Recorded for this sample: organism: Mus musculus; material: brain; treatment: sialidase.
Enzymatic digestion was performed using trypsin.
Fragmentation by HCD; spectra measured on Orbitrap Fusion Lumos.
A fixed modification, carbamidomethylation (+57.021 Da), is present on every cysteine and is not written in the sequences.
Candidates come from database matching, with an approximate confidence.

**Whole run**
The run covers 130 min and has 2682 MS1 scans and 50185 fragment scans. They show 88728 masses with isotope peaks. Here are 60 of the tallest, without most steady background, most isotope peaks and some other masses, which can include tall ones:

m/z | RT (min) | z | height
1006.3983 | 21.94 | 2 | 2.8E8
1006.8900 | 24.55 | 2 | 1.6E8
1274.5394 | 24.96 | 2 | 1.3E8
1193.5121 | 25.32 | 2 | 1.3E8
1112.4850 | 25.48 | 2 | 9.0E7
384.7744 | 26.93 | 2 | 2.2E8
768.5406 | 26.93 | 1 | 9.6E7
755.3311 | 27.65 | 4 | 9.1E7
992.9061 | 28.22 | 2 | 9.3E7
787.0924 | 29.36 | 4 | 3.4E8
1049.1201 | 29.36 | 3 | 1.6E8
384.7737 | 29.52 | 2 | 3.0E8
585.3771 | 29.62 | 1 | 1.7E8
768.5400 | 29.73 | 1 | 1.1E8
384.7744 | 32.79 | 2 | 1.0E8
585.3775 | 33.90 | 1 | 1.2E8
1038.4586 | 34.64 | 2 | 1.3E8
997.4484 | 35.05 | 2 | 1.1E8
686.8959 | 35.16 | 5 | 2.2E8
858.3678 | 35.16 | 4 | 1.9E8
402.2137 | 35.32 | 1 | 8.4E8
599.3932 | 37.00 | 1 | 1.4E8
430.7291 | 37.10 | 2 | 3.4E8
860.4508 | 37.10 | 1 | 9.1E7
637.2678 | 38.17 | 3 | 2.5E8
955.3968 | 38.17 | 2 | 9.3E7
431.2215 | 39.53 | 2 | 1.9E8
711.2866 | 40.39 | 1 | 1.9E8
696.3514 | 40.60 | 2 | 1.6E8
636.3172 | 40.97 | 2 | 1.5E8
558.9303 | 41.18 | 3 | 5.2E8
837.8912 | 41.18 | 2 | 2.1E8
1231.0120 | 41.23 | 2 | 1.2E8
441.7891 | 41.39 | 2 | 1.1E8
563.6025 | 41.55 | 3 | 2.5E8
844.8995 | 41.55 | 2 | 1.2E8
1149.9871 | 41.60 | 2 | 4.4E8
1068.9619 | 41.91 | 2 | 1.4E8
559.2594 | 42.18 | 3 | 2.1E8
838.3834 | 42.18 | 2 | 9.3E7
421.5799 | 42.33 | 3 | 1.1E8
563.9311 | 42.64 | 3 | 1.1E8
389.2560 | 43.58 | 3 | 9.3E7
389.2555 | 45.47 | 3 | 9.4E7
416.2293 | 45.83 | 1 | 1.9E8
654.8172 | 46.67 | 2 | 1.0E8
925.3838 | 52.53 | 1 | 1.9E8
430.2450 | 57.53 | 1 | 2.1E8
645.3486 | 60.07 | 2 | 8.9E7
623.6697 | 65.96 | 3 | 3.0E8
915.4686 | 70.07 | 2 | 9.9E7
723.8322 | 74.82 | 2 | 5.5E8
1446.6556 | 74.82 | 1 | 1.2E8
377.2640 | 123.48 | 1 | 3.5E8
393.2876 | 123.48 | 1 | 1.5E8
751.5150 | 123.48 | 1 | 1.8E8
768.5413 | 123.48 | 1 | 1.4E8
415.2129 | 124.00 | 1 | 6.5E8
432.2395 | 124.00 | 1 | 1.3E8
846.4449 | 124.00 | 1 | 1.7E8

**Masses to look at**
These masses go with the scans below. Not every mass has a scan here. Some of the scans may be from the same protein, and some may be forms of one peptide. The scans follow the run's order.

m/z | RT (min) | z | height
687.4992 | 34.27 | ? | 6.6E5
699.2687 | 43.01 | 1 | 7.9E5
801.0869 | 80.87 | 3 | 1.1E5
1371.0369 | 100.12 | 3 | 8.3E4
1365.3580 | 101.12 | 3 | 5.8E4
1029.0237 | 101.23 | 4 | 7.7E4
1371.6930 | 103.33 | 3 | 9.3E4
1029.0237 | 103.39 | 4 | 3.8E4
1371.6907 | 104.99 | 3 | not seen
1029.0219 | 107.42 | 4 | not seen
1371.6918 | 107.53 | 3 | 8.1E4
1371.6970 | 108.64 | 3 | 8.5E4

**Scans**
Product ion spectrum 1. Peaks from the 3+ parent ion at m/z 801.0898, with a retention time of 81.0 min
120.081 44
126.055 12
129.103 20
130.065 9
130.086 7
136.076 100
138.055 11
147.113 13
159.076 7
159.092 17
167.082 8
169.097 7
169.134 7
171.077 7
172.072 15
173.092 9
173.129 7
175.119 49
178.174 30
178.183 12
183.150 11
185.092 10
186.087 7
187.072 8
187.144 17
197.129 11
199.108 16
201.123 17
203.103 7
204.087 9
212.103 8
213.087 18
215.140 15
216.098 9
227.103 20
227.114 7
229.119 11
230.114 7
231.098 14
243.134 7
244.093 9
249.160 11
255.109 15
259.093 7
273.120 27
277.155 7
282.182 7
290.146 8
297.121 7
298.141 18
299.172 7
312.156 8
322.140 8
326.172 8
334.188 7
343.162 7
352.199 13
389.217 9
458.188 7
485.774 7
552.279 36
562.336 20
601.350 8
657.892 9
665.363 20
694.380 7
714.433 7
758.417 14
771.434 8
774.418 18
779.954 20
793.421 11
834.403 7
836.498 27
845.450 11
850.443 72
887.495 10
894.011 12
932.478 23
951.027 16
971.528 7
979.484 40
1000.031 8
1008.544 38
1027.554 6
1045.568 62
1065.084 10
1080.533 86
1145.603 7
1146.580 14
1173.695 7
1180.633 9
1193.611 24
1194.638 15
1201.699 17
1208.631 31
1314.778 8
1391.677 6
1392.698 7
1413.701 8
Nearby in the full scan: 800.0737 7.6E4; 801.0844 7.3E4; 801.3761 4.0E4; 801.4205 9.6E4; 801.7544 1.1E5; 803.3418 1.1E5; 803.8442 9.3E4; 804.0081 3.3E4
ID: ITHPIPDLTGYITEGQIYVDR
Match confidence: 99%
Annotation: {"175.119": "y1", "290.146": "y2", "389.217": "y3", "552.279": "y4", "665.363": "y5", "793.421": "y6", "850.443": "y7", "979.484": "y8", "1080.533": "y9", "1193.611": "y10", "1413.701": "y12", "215.140": "b2", "352.199": "b3", "562.336": "b5", "774.418": "b7", "887.495": "b8", "1045.568": "b10", "1208.631": "b11", "273.120": "y2-NH3", "197.129": "b2-H2O", "334.188": "b3-H2O", "485.774": "b9-H2O 2+", "1027.554": "b10-H2O", "187.144": "a2", "1180.633": "a11", "159.076": "int. TG", "185.092": "int. PD-CO", "186.087": "int. GQ", "187.072": "int. EG", "201.123": "int. DL-CO", "203.103": "int. TE-CO", "213.087": "int. PD", "229.119": "int. DL", "231.098": "int. TE", "249.160": "int. YI-CO", "277.155": "int. YI", "299.172": "int. GQI", "322.140": "int. TGY", "326.172": "int. IPD", "136.076": "Y immonium"}

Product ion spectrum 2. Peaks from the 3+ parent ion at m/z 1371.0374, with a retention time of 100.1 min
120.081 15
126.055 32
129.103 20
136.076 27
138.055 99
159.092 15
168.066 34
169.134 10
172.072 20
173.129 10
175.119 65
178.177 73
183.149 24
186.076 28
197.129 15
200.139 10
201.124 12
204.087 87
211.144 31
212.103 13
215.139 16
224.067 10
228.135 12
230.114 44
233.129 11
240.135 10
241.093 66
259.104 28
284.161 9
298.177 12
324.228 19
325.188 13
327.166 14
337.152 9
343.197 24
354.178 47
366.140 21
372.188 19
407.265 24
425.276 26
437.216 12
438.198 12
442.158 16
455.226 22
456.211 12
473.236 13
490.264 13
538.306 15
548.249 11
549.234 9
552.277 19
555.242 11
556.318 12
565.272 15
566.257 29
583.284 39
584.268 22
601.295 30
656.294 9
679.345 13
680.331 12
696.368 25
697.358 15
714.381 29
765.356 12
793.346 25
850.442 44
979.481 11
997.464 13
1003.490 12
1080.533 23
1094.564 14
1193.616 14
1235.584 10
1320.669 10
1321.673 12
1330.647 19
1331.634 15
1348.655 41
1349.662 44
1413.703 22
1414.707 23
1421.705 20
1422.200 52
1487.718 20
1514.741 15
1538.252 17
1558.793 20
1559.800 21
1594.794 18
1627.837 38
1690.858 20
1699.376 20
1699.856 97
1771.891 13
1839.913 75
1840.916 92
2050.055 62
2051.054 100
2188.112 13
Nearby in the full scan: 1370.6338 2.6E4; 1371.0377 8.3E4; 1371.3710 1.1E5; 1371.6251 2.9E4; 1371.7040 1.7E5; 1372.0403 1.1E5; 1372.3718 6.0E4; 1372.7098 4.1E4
Compared with scan 1, this peptide measures about 1709.84 Da heavier. Shared peaks include scan 1's y1, y4, y7, y8, y9, y10 and y12.
ID: NGSITQIPILTMPNDDITHPIPDLTGYITEGQIYVDR
Match confidence: 99%
Annotation: {"175.119": "y1", "552.277": "y4", "850.442": "y7", "979.481": "y8", "1080.533": "y9", "1193.616": "y10", "1413.703": "y12", "1514.741": "y13", "1627.837": "y14", "1839.913": "y16", "2050.055": "y18", "1421.705": "y25 2+", "172.072": "b2", "259.104": "b3", "372.188": "b4", "473.236": "b5", "601.295": "b6", "714.381": "b7", "241.093": "b3-H2O", "354.178": "b4-H2O", "455.226": "b5-H2O", "456.211": "b5-NH3", "583.284": "b6-H2O", "584.268": "b6-NH3", "696.368": "b7-H2O", "697.358": "b7-NH3", "1771.891": "b33-NH3 2+", "324.228": "int. IPI", "325.188": "int. ITQ-H2O", "343.197": "int. ITQ", "425.276": "int. PILT", "442.158": "int. PNDD", "555.242": "int. PNDDI", "556.318": "int. PILTM", "136.076": "Y immonium", "1414.707": "y12 isotope", "1422.200": "y25 2+ isotope", "1840.916": "y16 isotope", "2051.054": "y18 isotope"}

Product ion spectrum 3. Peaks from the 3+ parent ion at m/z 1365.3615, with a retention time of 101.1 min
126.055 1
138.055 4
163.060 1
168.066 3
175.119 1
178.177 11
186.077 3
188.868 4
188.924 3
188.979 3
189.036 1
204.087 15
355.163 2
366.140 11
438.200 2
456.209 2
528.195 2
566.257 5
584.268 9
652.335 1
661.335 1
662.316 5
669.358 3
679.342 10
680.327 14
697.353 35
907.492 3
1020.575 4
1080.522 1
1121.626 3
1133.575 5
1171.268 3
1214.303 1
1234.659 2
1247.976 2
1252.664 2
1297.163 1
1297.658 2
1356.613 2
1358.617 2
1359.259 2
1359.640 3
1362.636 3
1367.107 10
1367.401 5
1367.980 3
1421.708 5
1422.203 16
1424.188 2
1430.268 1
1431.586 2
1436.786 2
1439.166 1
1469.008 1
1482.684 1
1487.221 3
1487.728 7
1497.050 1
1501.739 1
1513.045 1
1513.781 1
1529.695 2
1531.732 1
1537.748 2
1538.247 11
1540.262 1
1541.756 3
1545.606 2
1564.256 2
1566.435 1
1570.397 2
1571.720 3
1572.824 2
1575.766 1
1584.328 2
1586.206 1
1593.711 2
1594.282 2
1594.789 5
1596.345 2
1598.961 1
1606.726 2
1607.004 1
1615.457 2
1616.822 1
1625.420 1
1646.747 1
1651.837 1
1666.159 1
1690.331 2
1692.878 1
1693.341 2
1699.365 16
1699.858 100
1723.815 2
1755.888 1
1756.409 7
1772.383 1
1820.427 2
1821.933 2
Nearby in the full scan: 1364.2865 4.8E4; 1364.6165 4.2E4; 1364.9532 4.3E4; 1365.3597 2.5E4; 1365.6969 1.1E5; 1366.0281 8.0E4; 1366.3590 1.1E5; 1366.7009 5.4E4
ID: N[Ammonia-loss]GSITQIPILTMPNDDITHPIPDLTGYITEGQIYVDR
Match confidence: 35%
Not ruled out: none of these - 65%
Annotation: {"175.119": "y1", "1080.522": "y9", "1421.708": "y25 2+", "1487.221": "y26 2+", "1537.748": "y27 2+", "1594.282": "y28 2+", "1699.365": "y30 2+", "1755.888": "y31 2+", "355.163": "b4", "456.209": "b5", "584.268": "b6", "697.353": "b7", "907.492": "b9", "1020.575": "b10", "1121.626": "b11", "1252.664": "b12", "438.200": "b5-H2O", "566.257": "b6-H2O", "679.342": "b7-H2O", "680.327": "b7-NH3", "1234.659": "b12-H2O", "669.358": "a7", "1487.728": "y26 2+ isotope", "1594.789": "y28 2+ isotope"}

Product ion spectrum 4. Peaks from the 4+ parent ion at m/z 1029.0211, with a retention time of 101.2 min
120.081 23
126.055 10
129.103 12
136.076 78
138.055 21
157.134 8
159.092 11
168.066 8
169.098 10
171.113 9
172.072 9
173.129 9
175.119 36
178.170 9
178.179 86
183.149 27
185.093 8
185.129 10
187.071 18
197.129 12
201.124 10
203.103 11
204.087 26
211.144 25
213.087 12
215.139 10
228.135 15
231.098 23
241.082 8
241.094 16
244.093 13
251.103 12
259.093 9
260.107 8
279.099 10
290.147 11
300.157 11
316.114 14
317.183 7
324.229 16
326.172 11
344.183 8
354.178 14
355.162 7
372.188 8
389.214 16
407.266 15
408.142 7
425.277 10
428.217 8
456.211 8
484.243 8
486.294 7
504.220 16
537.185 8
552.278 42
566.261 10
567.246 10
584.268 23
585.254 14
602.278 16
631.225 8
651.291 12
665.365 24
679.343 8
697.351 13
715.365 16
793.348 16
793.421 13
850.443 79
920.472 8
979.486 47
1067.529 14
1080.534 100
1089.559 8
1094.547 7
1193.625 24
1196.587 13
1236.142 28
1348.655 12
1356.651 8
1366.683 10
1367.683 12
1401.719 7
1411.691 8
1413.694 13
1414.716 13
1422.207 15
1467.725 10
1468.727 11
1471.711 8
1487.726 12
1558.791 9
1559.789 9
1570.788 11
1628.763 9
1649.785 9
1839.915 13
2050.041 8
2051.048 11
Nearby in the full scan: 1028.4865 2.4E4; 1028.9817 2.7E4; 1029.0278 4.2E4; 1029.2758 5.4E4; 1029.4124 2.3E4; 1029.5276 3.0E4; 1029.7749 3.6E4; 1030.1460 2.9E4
Against scan 2, this peptide measures about 1.96 Da heavier. Shared peaks include that scan's y4, y7, y8, y9, y10, y12, y16 and y18.
ID: NGSITQ[Deamidated]IPILTMPN[Deamidated]DDITHPIPDLTGYITEGQIYVDR
Match confidence: 90%
Not ruled out: NGSITQ[Deamidated]IPILTMPNDDITHPIPDLTGYITEGQIYVDR isolated at M+1 - 5%
A deamidated peptide is hard to tell from a heavier isotope of the unmodified one.
Annotation for the leading candidate: {"175.119": "y1", "290.147": "y2", "389.214": "y3", "552.278": "y4", "665.365": "y5", "793.421": "y6", "850.443": "y7", "979.486": "y8", "1080.534": "y9", "1193.625": "y10", "1413.694": "y12", "1839.915": "y16", "920.472": "y16 2+", "2050.041": "y18", "1422.207": "y25 2+", "1487.726": "y26 2+", "172.072": "b2", "372.188": "b4", "602.278": "b6", "715.365": "b7", "241.094": "b3-H2O", "354.178": "b4-H2O", "355.162": "b4-NH3", "456.211": "b5-NH3", "584.268": "b6-H2O", "585.254": "b6-NH3", "697.351": "b7-H2O", "1558.791": "b29-H2O 2+", "173.129": "int. SI-CO", "183.149": "int. IP-CO", "185.093": "int. PN[Deamidated]-CO", "187.071": "int. EG", "197.129": "int. IT-H2O", "201.124": "int. SI", "203.103": "int. TQ[Deamidated]-CO", "211.144": "int. IP", "213.087": "int. PN[Deamidated]", "215.139": "int. IT", "231.098": "int. TQ[Deamidated]", "324.229": "int. IPI", "326.172": "int. IPD", "344.183": "int. ITQ[Deamidated]", "425.277": "int. PILT", "428.217": "int. EGQI", "484.243": "int. PDLTG", "136.076": "Y immonium", "2051.048": "y18 isotope"}

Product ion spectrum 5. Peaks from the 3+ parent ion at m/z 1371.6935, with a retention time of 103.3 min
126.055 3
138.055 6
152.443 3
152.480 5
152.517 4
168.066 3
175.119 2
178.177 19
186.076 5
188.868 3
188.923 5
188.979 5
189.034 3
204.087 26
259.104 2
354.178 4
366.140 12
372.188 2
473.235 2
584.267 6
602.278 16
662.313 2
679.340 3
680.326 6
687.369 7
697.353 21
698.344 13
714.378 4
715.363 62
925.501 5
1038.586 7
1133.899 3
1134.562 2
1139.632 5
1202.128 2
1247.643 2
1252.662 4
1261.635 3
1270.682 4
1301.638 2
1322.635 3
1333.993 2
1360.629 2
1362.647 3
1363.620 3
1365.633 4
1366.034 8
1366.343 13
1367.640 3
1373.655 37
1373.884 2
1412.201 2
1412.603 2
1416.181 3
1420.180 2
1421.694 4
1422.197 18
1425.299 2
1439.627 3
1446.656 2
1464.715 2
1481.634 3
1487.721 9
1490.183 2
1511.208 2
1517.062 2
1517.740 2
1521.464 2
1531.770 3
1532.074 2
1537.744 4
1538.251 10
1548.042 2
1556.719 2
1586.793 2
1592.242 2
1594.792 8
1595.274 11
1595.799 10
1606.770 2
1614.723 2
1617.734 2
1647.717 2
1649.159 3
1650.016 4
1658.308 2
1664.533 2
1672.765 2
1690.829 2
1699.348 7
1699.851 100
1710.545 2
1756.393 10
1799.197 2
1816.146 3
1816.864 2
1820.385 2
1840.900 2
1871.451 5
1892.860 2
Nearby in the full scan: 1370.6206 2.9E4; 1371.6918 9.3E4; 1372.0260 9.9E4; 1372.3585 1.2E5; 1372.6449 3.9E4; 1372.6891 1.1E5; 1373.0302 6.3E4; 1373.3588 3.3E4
The same neutral mass as scan 4, at another charge, but 2 min later. A modification may sit on another residue here, which would move the fragments between the two sites. The peaks in common include that scan's b4, b6, b7, y1, y25 2+ and y26 2+.
ID: NGSITQ[Deamidated]IPILTMPNDDITHPIPDLTGYITEGQ[Deamidated]IYVDR
Match confidence: 55%
Not ruled out: NGSITQ[Deamidated]IPILTMPNDDITHPIPDLTGYITEGQIYVDR[Deamidated] - 30%; none of these - 15%
The doubt is over which residue is modified.
Annotation for the leading candidate: {"175.119": "y1", "679.340": "y11 2+", "1840.900": "y16", "1373.655": "y24 2+", "1422.197": "y25 2+", "1487.721": "y26 2+", "1538.251": "y27 2+", "1594.792": "y28 2+", "1699.851": "y30 2+", "1756.393": "y31 2+", "1871.451": "y33 2+", "259.104": "b3", "372.188": "b4", "473.235": "b5", "602.278": "b6", "715.363": "b7", "925.501": "b9", "1038.586": "b10", "1139.632": "b11", "1270.682": "b12", "1690.829": "y30-H2O 2+", "354.178": "b4-H2O", "584.267": "b6-H2O", "697.353": "b7-H2O", "698.344": "b7-NH3", "1252.662": "b12-H2O", "687.369": "a7"}

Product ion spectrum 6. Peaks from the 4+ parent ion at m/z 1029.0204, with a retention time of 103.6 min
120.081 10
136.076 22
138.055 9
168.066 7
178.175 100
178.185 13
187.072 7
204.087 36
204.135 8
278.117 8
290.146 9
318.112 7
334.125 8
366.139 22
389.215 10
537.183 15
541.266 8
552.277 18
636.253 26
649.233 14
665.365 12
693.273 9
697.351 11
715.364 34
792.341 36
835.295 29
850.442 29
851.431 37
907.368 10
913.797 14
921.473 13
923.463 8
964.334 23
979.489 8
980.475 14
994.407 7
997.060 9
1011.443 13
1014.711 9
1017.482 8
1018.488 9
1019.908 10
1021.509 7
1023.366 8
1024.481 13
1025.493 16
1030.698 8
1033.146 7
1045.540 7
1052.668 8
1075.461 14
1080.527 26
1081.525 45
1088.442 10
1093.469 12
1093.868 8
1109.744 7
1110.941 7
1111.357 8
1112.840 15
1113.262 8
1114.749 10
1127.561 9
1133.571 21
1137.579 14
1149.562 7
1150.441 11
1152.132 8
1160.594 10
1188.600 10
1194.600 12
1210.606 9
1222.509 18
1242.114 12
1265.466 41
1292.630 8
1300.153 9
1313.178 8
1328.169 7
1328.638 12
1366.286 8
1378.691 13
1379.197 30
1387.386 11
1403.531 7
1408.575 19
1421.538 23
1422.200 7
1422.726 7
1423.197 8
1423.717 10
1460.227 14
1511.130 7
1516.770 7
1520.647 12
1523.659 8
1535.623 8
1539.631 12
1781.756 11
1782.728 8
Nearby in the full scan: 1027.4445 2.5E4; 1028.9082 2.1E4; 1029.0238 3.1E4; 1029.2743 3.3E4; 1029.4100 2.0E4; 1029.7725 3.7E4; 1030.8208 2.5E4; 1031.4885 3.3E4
The same precursor as scan 4, but 2 min later. A modification may sit on another residue here, which would move the fragments between the two sites. The peaks in common include scan 4's b7, y2, y3, y4, y5 and y25 2+.
ID: N[Deamidated]GSITQIPILTMPNDDITHPIPDLTGYITEGQ[Deamidated]IYVDR
Match confidence: 75%
Not ruled out: NGSITQ[Deamidated]IPILTMPNDDITHPIPDLTGYITEGQ[Deamidated]IYVDR - 10%; none of these - 15%
The doubt is over which residue is modified.
Annotation for the leading candidate: {"290.146": "y2", "389.215": "y3", "552.277": "y4", "665.365": "y5", "851.431": "y7", "980.475": "y8", "1081.525": "y9", "541.266": "y9 2+", "1194.600": "y10", "1422.200": "y25 2+", "1133.571": "y30 3+", "715.364": "b7", "1080.527": "b20 2+", "1378.691": "b26 2+", "1460.227": "b27 2+", "1516.770": "b28 2+", "697.351": "b7-H2O", "136.076": "Y immonium", "1379.197": "b26 2+ isotope"}

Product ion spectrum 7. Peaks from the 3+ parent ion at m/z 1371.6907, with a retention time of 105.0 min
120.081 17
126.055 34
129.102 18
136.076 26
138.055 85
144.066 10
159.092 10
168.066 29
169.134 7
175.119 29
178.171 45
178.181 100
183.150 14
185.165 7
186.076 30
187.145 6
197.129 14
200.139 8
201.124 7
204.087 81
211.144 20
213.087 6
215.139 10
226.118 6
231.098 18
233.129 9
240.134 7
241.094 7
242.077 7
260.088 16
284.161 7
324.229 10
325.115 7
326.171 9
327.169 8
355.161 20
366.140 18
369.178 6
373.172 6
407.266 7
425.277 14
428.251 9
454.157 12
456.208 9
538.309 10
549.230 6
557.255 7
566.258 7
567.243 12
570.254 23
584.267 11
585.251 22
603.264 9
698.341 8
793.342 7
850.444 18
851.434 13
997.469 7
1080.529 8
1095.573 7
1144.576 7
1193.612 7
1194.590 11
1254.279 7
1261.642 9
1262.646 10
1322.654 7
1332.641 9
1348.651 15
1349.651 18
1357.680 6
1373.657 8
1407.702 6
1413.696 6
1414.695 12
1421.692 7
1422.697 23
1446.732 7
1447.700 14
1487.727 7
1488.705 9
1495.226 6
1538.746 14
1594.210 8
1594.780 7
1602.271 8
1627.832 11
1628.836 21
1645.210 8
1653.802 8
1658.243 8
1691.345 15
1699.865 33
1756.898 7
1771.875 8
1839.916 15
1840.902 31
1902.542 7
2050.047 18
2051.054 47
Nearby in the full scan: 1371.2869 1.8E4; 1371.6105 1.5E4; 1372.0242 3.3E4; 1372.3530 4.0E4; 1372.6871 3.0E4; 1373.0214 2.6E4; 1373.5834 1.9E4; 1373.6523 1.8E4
The same neutral mass as scan 4, at another charge, but 4 min later. A modification may sit on another residue here, which would move the fragments between the two sites. Recurring here: that scan's y1, y7, y9, y10, y12, y16, y18 and y26 2+.
ID: N[Deamidated]GSITQIPILTMPN[Deamidated]DDITHPIPDLTGYITEGQIYVDR
Match confidence: 55%
Not ruled out: N[Deamidated]GSITQIPILTMPNDDITHPIPDLTGYITEGQ[Deamidated]IYVDR - 20%; N[Deamidated]GSITQ[Deamidated]IPILTMPNDDITHPIPDLTGYITEGQIYVDR - 10%; none of these - 15%
The doubt is over which residue is modified.
Annotation for the leading candidate: {"175.119": "y1", "850.444": "y7", "1080.529": "y9", "1193.612": "y10", "1413.696": "y12", "1627.832": "y14", "1839.916": "y16", "2050.047": "y18", "1144.576": "y20 2+", "1373.657": "y24 2+", "1487.727": "y26 2+", "1594.780": "y28 2+", "1699.865": "y30 2+", "260.088": "b3", "373.172": "b4", "1691.345": "y30-NH3 2+", "242.077": "b3-H2O", "355.161": "b4-H2O", "456.208": "b5-H2O", "584.267": "b6-H2O", "585.251": "b6-NH3", "698.341": "b7-NH3", "324.229": "int. IPI", "326.171": "int. IPD", "425.277": "int. PILT", "136.076": "Y immonium", "1628.836": "y14 isotope"}

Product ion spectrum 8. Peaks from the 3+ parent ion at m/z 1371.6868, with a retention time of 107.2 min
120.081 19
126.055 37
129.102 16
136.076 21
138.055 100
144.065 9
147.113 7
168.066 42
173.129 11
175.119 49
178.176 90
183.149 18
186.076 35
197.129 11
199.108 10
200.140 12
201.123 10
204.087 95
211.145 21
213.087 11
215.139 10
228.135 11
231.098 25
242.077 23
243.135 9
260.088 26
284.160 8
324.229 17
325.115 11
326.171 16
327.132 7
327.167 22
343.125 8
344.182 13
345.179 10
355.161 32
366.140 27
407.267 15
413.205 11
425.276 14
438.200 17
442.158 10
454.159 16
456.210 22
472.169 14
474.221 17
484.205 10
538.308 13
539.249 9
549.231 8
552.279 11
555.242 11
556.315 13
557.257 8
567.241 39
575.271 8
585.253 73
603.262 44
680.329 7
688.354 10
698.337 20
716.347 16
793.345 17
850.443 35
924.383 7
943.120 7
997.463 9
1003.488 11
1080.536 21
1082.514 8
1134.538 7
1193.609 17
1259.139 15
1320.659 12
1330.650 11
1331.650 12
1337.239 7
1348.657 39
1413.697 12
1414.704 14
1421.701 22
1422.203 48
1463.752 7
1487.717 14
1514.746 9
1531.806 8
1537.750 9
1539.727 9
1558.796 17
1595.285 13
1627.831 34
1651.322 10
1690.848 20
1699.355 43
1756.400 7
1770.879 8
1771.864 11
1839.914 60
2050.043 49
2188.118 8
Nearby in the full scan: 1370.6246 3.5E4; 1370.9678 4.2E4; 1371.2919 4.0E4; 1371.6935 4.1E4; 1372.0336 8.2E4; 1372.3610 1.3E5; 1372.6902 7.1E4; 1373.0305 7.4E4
Same neutral mass as scan 4, in a different charge state, but 6 min later. A modification may sit on another residue here, which would move the fragments between the two sites. Recurring here: scan 4's y1, y4, y7, y9, y10, y12, y16 and y18.
ID: N[Deamidated]GSITQ[Deamidated]IPILTMPNDDITHPIPDLTGYITEGQIYVDR
Match confidence: 90%
Annotation: {"175.119": "y1", "552.279": "y4", "850.443": "y7", "1080.536": "y9", "1193.609": "y10", "1413.697": "y12", "1514.746": "y13", "1627.831": "y14", "1839.914": "y16", "2050.043": "y18", "1421.701": "y25 2+", "1537.750": "y27 2+", "1699.355": "y30 2+", "260.088": "b3", "474.221": "b5", "603.262": "b6", "716.347": "b7", "1690.848": "y30-NH3 2+", "242.077": "b3-H2O", "355.161": "b4-H2O", "456.210": "b5-H2O", "585.253": "b6-H2O", "698.337": "b7-H2O", "575.271": "a6", "688.354": "a7", "324.229": "int. IPI", "326.171": "int. IPD", "327.132": "int. PND", "344.182": "int. ITQ[Deamidated]", "425.276": "int. PILT", "442.158": "int. PNDD", "555.242": "int. PNDDI", "556.315": "int. PILTM", "136.076": "Y immonium", "1414.704": "y12 isotope", "1422.203": "y25 2+ isotope"}

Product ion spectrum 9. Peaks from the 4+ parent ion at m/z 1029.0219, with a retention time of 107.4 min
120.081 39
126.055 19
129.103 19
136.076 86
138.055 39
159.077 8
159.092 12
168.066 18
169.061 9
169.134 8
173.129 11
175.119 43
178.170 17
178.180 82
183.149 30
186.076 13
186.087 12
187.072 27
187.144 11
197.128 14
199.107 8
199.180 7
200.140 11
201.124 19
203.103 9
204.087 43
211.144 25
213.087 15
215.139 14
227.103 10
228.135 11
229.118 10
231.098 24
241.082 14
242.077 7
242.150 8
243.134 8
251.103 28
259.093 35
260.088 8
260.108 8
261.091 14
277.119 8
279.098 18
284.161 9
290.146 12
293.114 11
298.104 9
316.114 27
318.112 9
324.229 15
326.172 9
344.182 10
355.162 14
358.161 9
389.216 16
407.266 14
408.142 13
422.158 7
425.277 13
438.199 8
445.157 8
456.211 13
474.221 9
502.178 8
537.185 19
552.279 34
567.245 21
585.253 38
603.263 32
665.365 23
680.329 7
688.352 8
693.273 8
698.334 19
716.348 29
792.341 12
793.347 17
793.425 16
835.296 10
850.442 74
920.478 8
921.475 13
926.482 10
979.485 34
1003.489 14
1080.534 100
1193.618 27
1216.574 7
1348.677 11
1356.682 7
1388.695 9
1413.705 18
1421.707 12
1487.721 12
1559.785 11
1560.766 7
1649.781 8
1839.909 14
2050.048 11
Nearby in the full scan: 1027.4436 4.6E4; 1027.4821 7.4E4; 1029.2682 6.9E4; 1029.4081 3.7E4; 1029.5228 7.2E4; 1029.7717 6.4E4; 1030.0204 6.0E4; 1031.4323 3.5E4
The same precursor as scan 4, but 6 min later. A modification may sit on another residue here, which would move the fragments between the two sites. Shared peaks include scan 4's y6, y7, y8, y9, y10, y12, y16 and y18.
ID: N[Deamidated]GSITQ[Deamidated]IPILTMPNDDITHPIPDLTGYITEGQIYVDR
Match confidence: 98%
Annotation: {"175.119": "y1", "290.146": "y2", "389.216": "y3", "552.279": "y4", "665.365": "y5", "793.425": "y6", "850.442": "y7", "979.485": "y8", "1080.534": "y9", "1193.618": "y10", "1356.682": "y11", "1413.705": "y12", "1839.909": "y16", "2050.048": "y18", "1421.707": "y25 2+", "260.088": "b3", "474.221": "b5", "603.263": "b6", "716.348": "b7", "926.482": "b9", "242.077": "b3-H2O", "355.162": "b4-H2O", "456.211": "b5-H2O", "585.253": "b6-H2O", "698.334": "b7-H2O", "688.352": "a7", "324.229": "int. IPI", "326.172": "int. IPD", "344.182": "int. ITQ[Deamidated]", "425.277": "int. PILT", "136.076": "Y immonium"}

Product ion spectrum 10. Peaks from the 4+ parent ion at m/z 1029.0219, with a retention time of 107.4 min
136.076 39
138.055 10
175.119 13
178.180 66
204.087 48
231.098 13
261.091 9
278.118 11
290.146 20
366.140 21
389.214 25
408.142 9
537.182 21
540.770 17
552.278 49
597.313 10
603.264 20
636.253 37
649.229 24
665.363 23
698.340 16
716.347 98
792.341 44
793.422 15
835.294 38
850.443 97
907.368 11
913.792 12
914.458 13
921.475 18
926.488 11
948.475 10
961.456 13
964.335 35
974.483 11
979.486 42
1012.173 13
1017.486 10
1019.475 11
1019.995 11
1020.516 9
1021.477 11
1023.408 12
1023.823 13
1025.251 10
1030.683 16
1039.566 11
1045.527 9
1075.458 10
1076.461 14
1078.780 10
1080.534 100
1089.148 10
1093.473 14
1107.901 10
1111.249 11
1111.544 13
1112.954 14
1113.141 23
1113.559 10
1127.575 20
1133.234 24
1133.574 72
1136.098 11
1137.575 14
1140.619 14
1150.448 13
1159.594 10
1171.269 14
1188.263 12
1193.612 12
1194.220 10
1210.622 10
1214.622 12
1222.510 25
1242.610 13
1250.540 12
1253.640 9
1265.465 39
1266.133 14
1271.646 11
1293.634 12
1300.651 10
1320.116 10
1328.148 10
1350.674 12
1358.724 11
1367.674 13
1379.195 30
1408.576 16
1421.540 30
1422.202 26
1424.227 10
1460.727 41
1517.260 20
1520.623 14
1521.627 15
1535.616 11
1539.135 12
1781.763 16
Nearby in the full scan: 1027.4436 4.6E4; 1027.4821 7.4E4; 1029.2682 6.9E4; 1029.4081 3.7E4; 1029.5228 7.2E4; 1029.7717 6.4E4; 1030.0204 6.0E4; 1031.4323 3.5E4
The same precursor as scan 9 and at about the same time. Shared peaks include that scan's y3, y4, y5, y6, y7, y8, y9 and y10.
ID: N[Deamidated]GSITQ[Deamidated]IPILTMPNDDITHPIPDLTGYITEGQIYVDR
Match confidence: 95%
Annotation: {"175.119": "y1", "290.146": "y2", "389.214": "y3", "552.278": "y4", "665.363": "y5", "793.422": "y6", "850.443": "y7", "979.486": "y8", "1080.534": "y9", "540.770": "y9 2+", "1193.612": "y10", "597.313": "y10 2+", "1133.234": "y30 3+", "603.264": "b6", "716.347": "b7", "926.488": "b9", "1039.566": "b10", "1140.619": "b11", "1271.646": "b12", "1137.575": "b21 2+", "1350.674": "b25 2+", "1379.195": "b26 2+", "1460.727": "b27 2+", "1517.260": "b28 2+", "698.340": "b7-H2O", "1253.640": "b12-H2O", "136.076": "Y immonium", "1133.574": "y30 3+ isotope"}

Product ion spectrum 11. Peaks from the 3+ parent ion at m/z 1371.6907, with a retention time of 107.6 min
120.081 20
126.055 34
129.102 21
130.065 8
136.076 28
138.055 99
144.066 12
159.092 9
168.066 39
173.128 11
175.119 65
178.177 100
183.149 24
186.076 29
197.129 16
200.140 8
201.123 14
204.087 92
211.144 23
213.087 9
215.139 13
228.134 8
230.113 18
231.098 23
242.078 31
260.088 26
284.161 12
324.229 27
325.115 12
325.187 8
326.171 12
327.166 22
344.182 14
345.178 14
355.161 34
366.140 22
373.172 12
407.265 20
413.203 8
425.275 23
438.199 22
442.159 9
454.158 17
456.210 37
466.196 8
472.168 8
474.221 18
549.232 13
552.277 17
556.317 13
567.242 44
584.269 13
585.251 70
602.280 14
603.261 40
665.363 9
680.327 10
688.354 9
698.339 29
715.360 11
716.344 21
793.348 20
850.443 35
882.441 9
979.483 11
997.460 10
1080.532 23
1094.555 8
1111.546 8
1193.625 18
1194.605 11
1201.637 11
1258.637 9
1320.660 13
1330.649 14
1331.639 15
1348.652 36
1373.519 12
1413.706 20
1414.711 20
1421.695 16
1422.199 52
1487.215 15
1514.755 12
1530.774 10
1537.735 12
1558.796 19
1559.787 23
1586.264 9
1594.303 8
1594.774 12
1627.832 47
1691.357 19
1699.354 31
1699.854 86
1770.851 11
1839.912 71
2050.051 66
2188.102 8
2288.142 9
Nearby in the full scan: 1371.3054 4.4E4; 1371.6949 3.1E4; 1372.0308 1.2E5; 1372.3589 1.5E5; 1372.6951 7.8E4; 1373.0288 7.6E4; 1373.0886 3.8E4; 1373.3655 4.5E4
The same neutral mass as scan 4, in a different charge state, but 6 min later. A modification may sit on another residue here, which would move the fragments between the two sites. Shared peaks include scan 4's y5, y7, y8, y9, y10, y12, y16 and y18.
ID: N[Deamidated]GSITQ[Deamidated]IPILTMPNDDITHPIPDLTGYITEGQIYVDR
Match confidence: 70%
Not ruled out: N[Deamidated]GSITQIPILTMPNDDITHPIPDLTGYITEGQIYVDR isolated at M+1 - 25%
A deamidated peptide is hard to tell from a heavier isotope of the unmodified one.
Annotation for the leading candidate: {"175.119": "y1", "552.277": "y4", "665.363": "y5", "850.443": "y7", "979.483": "y8", "1080.532": "y9", "1193.625": "y10", "1413.706": "y12", "1514.755": "y13", "1627.832": "y14", "1839.912": "y16", "2050.051": "y18", "2288.142": "y20", "1258.637": "y22 2+", "1421.695": "y25 2+", "1487.215": "y26 2+", "1537.735": "y27 2+", "1699.354": "y30 2+", "260.088": "b3", "373.172": "b4", "474.221": "b5", "603.261": "b6", "716.344": "b7", "242.078": "b3-H2O", "355.161": "b4-H2O", "456.210": "b5-H2O", "585.251": "b6-H2O", "698.339": "b7-H2O", "345.178": "a4", "688.354": "a7", "324.229": "int. IPI", "326.171": "int. IPD", "344.182": "int. ITQ[Deamidated]", "425.275": "int. PILT", "442.159": "int. PNDD", "556.317": "int. PILTM", "136.076": "Y immonium", "1414.711": "y12 isotope", "1422.199": "y25 2+ isotope", "1699.854": "y30 2+ isotope"}

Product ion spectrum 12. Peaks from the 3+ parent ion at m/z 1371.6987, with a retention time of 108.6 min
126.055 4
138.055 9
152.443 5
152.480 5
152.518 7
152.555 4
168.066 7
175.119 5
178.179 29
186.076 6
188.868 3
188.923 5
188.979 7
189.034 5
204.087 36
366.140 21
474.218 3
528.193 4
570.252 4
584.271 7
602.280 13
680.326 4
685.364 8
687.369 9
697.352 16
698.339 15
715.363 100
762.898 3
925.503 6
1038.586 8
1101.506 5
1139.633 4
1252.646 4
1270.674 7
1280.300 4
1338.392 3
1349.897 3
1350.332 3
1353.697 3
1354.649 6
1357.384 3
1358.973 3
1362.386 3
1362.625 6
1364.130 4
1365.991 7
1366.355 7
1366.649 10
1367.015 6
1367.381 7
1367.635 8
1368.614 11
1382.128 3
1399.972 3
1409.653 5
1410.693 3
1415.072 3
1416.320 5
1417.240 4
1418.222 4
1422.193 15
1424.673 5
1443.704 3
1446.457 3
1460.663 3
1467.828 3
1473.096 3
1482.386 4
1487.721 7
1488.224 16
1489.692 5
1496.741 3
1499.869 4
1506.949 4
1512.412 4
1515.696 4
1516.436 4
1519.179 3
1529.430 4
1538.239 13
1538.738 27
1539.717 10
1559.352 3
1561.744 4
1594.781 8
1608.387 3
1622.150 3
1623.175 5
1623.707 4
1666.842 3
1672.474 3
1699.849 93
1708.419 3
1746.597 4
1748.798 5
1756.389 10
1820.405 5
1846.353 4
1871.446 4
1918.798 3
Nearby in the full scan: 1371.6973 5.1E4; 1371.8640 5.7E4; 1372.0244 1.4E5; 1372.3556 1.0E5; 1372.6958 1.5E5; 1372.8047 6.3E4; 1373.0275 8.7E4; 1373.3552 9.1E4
ID: N[Deamidated]GSITQIPILTMPNDDITHPIPDLTGYITEGQIYVDR[Deamidated]
Match confidence: 20%
Not ruled out: N[Deamidated]GSITQIPILTMPN[Deamidated]DDITHPIPDLTGYITEGQIYVDR - 20%; N[Deamidated]GSITQIPILTMPNDDITHPIPDLTGYITEGQ[Deamidated]IYVDR - 10%; none of these - 50%
The doubt is over which residue is modified.
Annotation for the leading candidate: {"1422.193": "y25 2+", "1487.721": "y26 2+", "1538.239": "y27 2+", "1594.781": "y28 2+", "1699.849": "y30 2+", "1756.389": "y31 2+", "1820.405": "y32 2+", "474.218": "b5", "602.280": "b6", "715.363": "b7", "925.503": "b9", "1038.586": "b10", "1139.633": "b11", "1270.674": "b12", "584.271": "b6-H2O", "697.352": "b7-H2O", "698.339": "b7-NH3", "687.369": "a7", "1488.224": "y26 2+ isotope", "1538.738": "y27 2+ isotope"}

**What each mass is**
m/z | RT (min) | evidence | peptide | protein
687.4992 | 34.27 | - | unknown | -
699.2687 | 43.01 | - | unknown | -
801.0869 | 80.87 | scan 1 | ITHPIPDLTGYITEGQIYVDR | Atp6v1b2 (or a close relative)
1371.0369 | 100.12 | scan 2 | NGSITQIPILTMPNDDITHPIPDLTGYITEGQIYVDR | Atp6v1b2 (or a close relative)
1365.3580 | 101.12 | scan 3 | N[Ammonia-loss]GSITQIPILTMPNDDITHPIPDLTGYITEGQIYVDR (only a guess) | Atp6v1b2 (or a close relative), if the peptide is right
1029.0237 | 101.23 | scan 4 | NGSITQ[Deamidated]IPILTMPN[Deamidated]DDITHPIPDLTGYITEGQIYVDR | Atp6v1b2 (or a close relative)
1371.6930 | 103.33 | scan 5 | NGSITQ[Deamidated]IPILTMPNDDITHPIPDLTGYITEGQ[Deamidated]IYVDR (site uncertain) | Atp6v1b2 (or a close relative)
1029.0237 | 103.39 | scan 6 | N[Deamidated]GSITQIPILTMPNDDITHPIPDLTGYITEGQ[Deamidated]IYVDR (site uncertain) | Atp6v1b2 (or a close relative)
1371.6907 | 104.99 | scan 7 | N[Deamidated]GSITQIPILTMPN[Deamidated]DDITHPIPDLTGYITEGQIYVDR (site uncertain) | Atp6v1b2 (or a close relative)
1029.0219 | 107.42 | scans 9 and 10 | N[Deamidated]GSITQ[Deamidated]IPILTMPNDDITHPIPDLTGYITEGQIYVDR | Atp6v1b2 (or a close relative)
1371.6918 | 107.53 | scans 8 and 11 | N[Deamidated]GSITQ[Deamidated]IPILTMPNDDITHPIPDLTGYITEGQIYVDR | Atp6v1b2 (or a close relative)
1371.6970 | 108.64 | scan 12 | N[Deamidated]GSITQIPILTMPNDDITHPIPDLTGYITEGQIYVDR[Deamidated] (only a guess) | Atp6v1b2 (or a close relative), if the peptide is right

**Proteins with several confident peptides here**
- Scans 1, 2, 4, 5, 6, 7, 8, 9, 10 and 11: 2 peptides of V-type proton ATPase subunit B, brain isoform (Atp6v1b2, P62814). These scans cover residues 345-381 of its 511 residues. Each could also come from a close relative. Scans 3 and 12 may belong here too.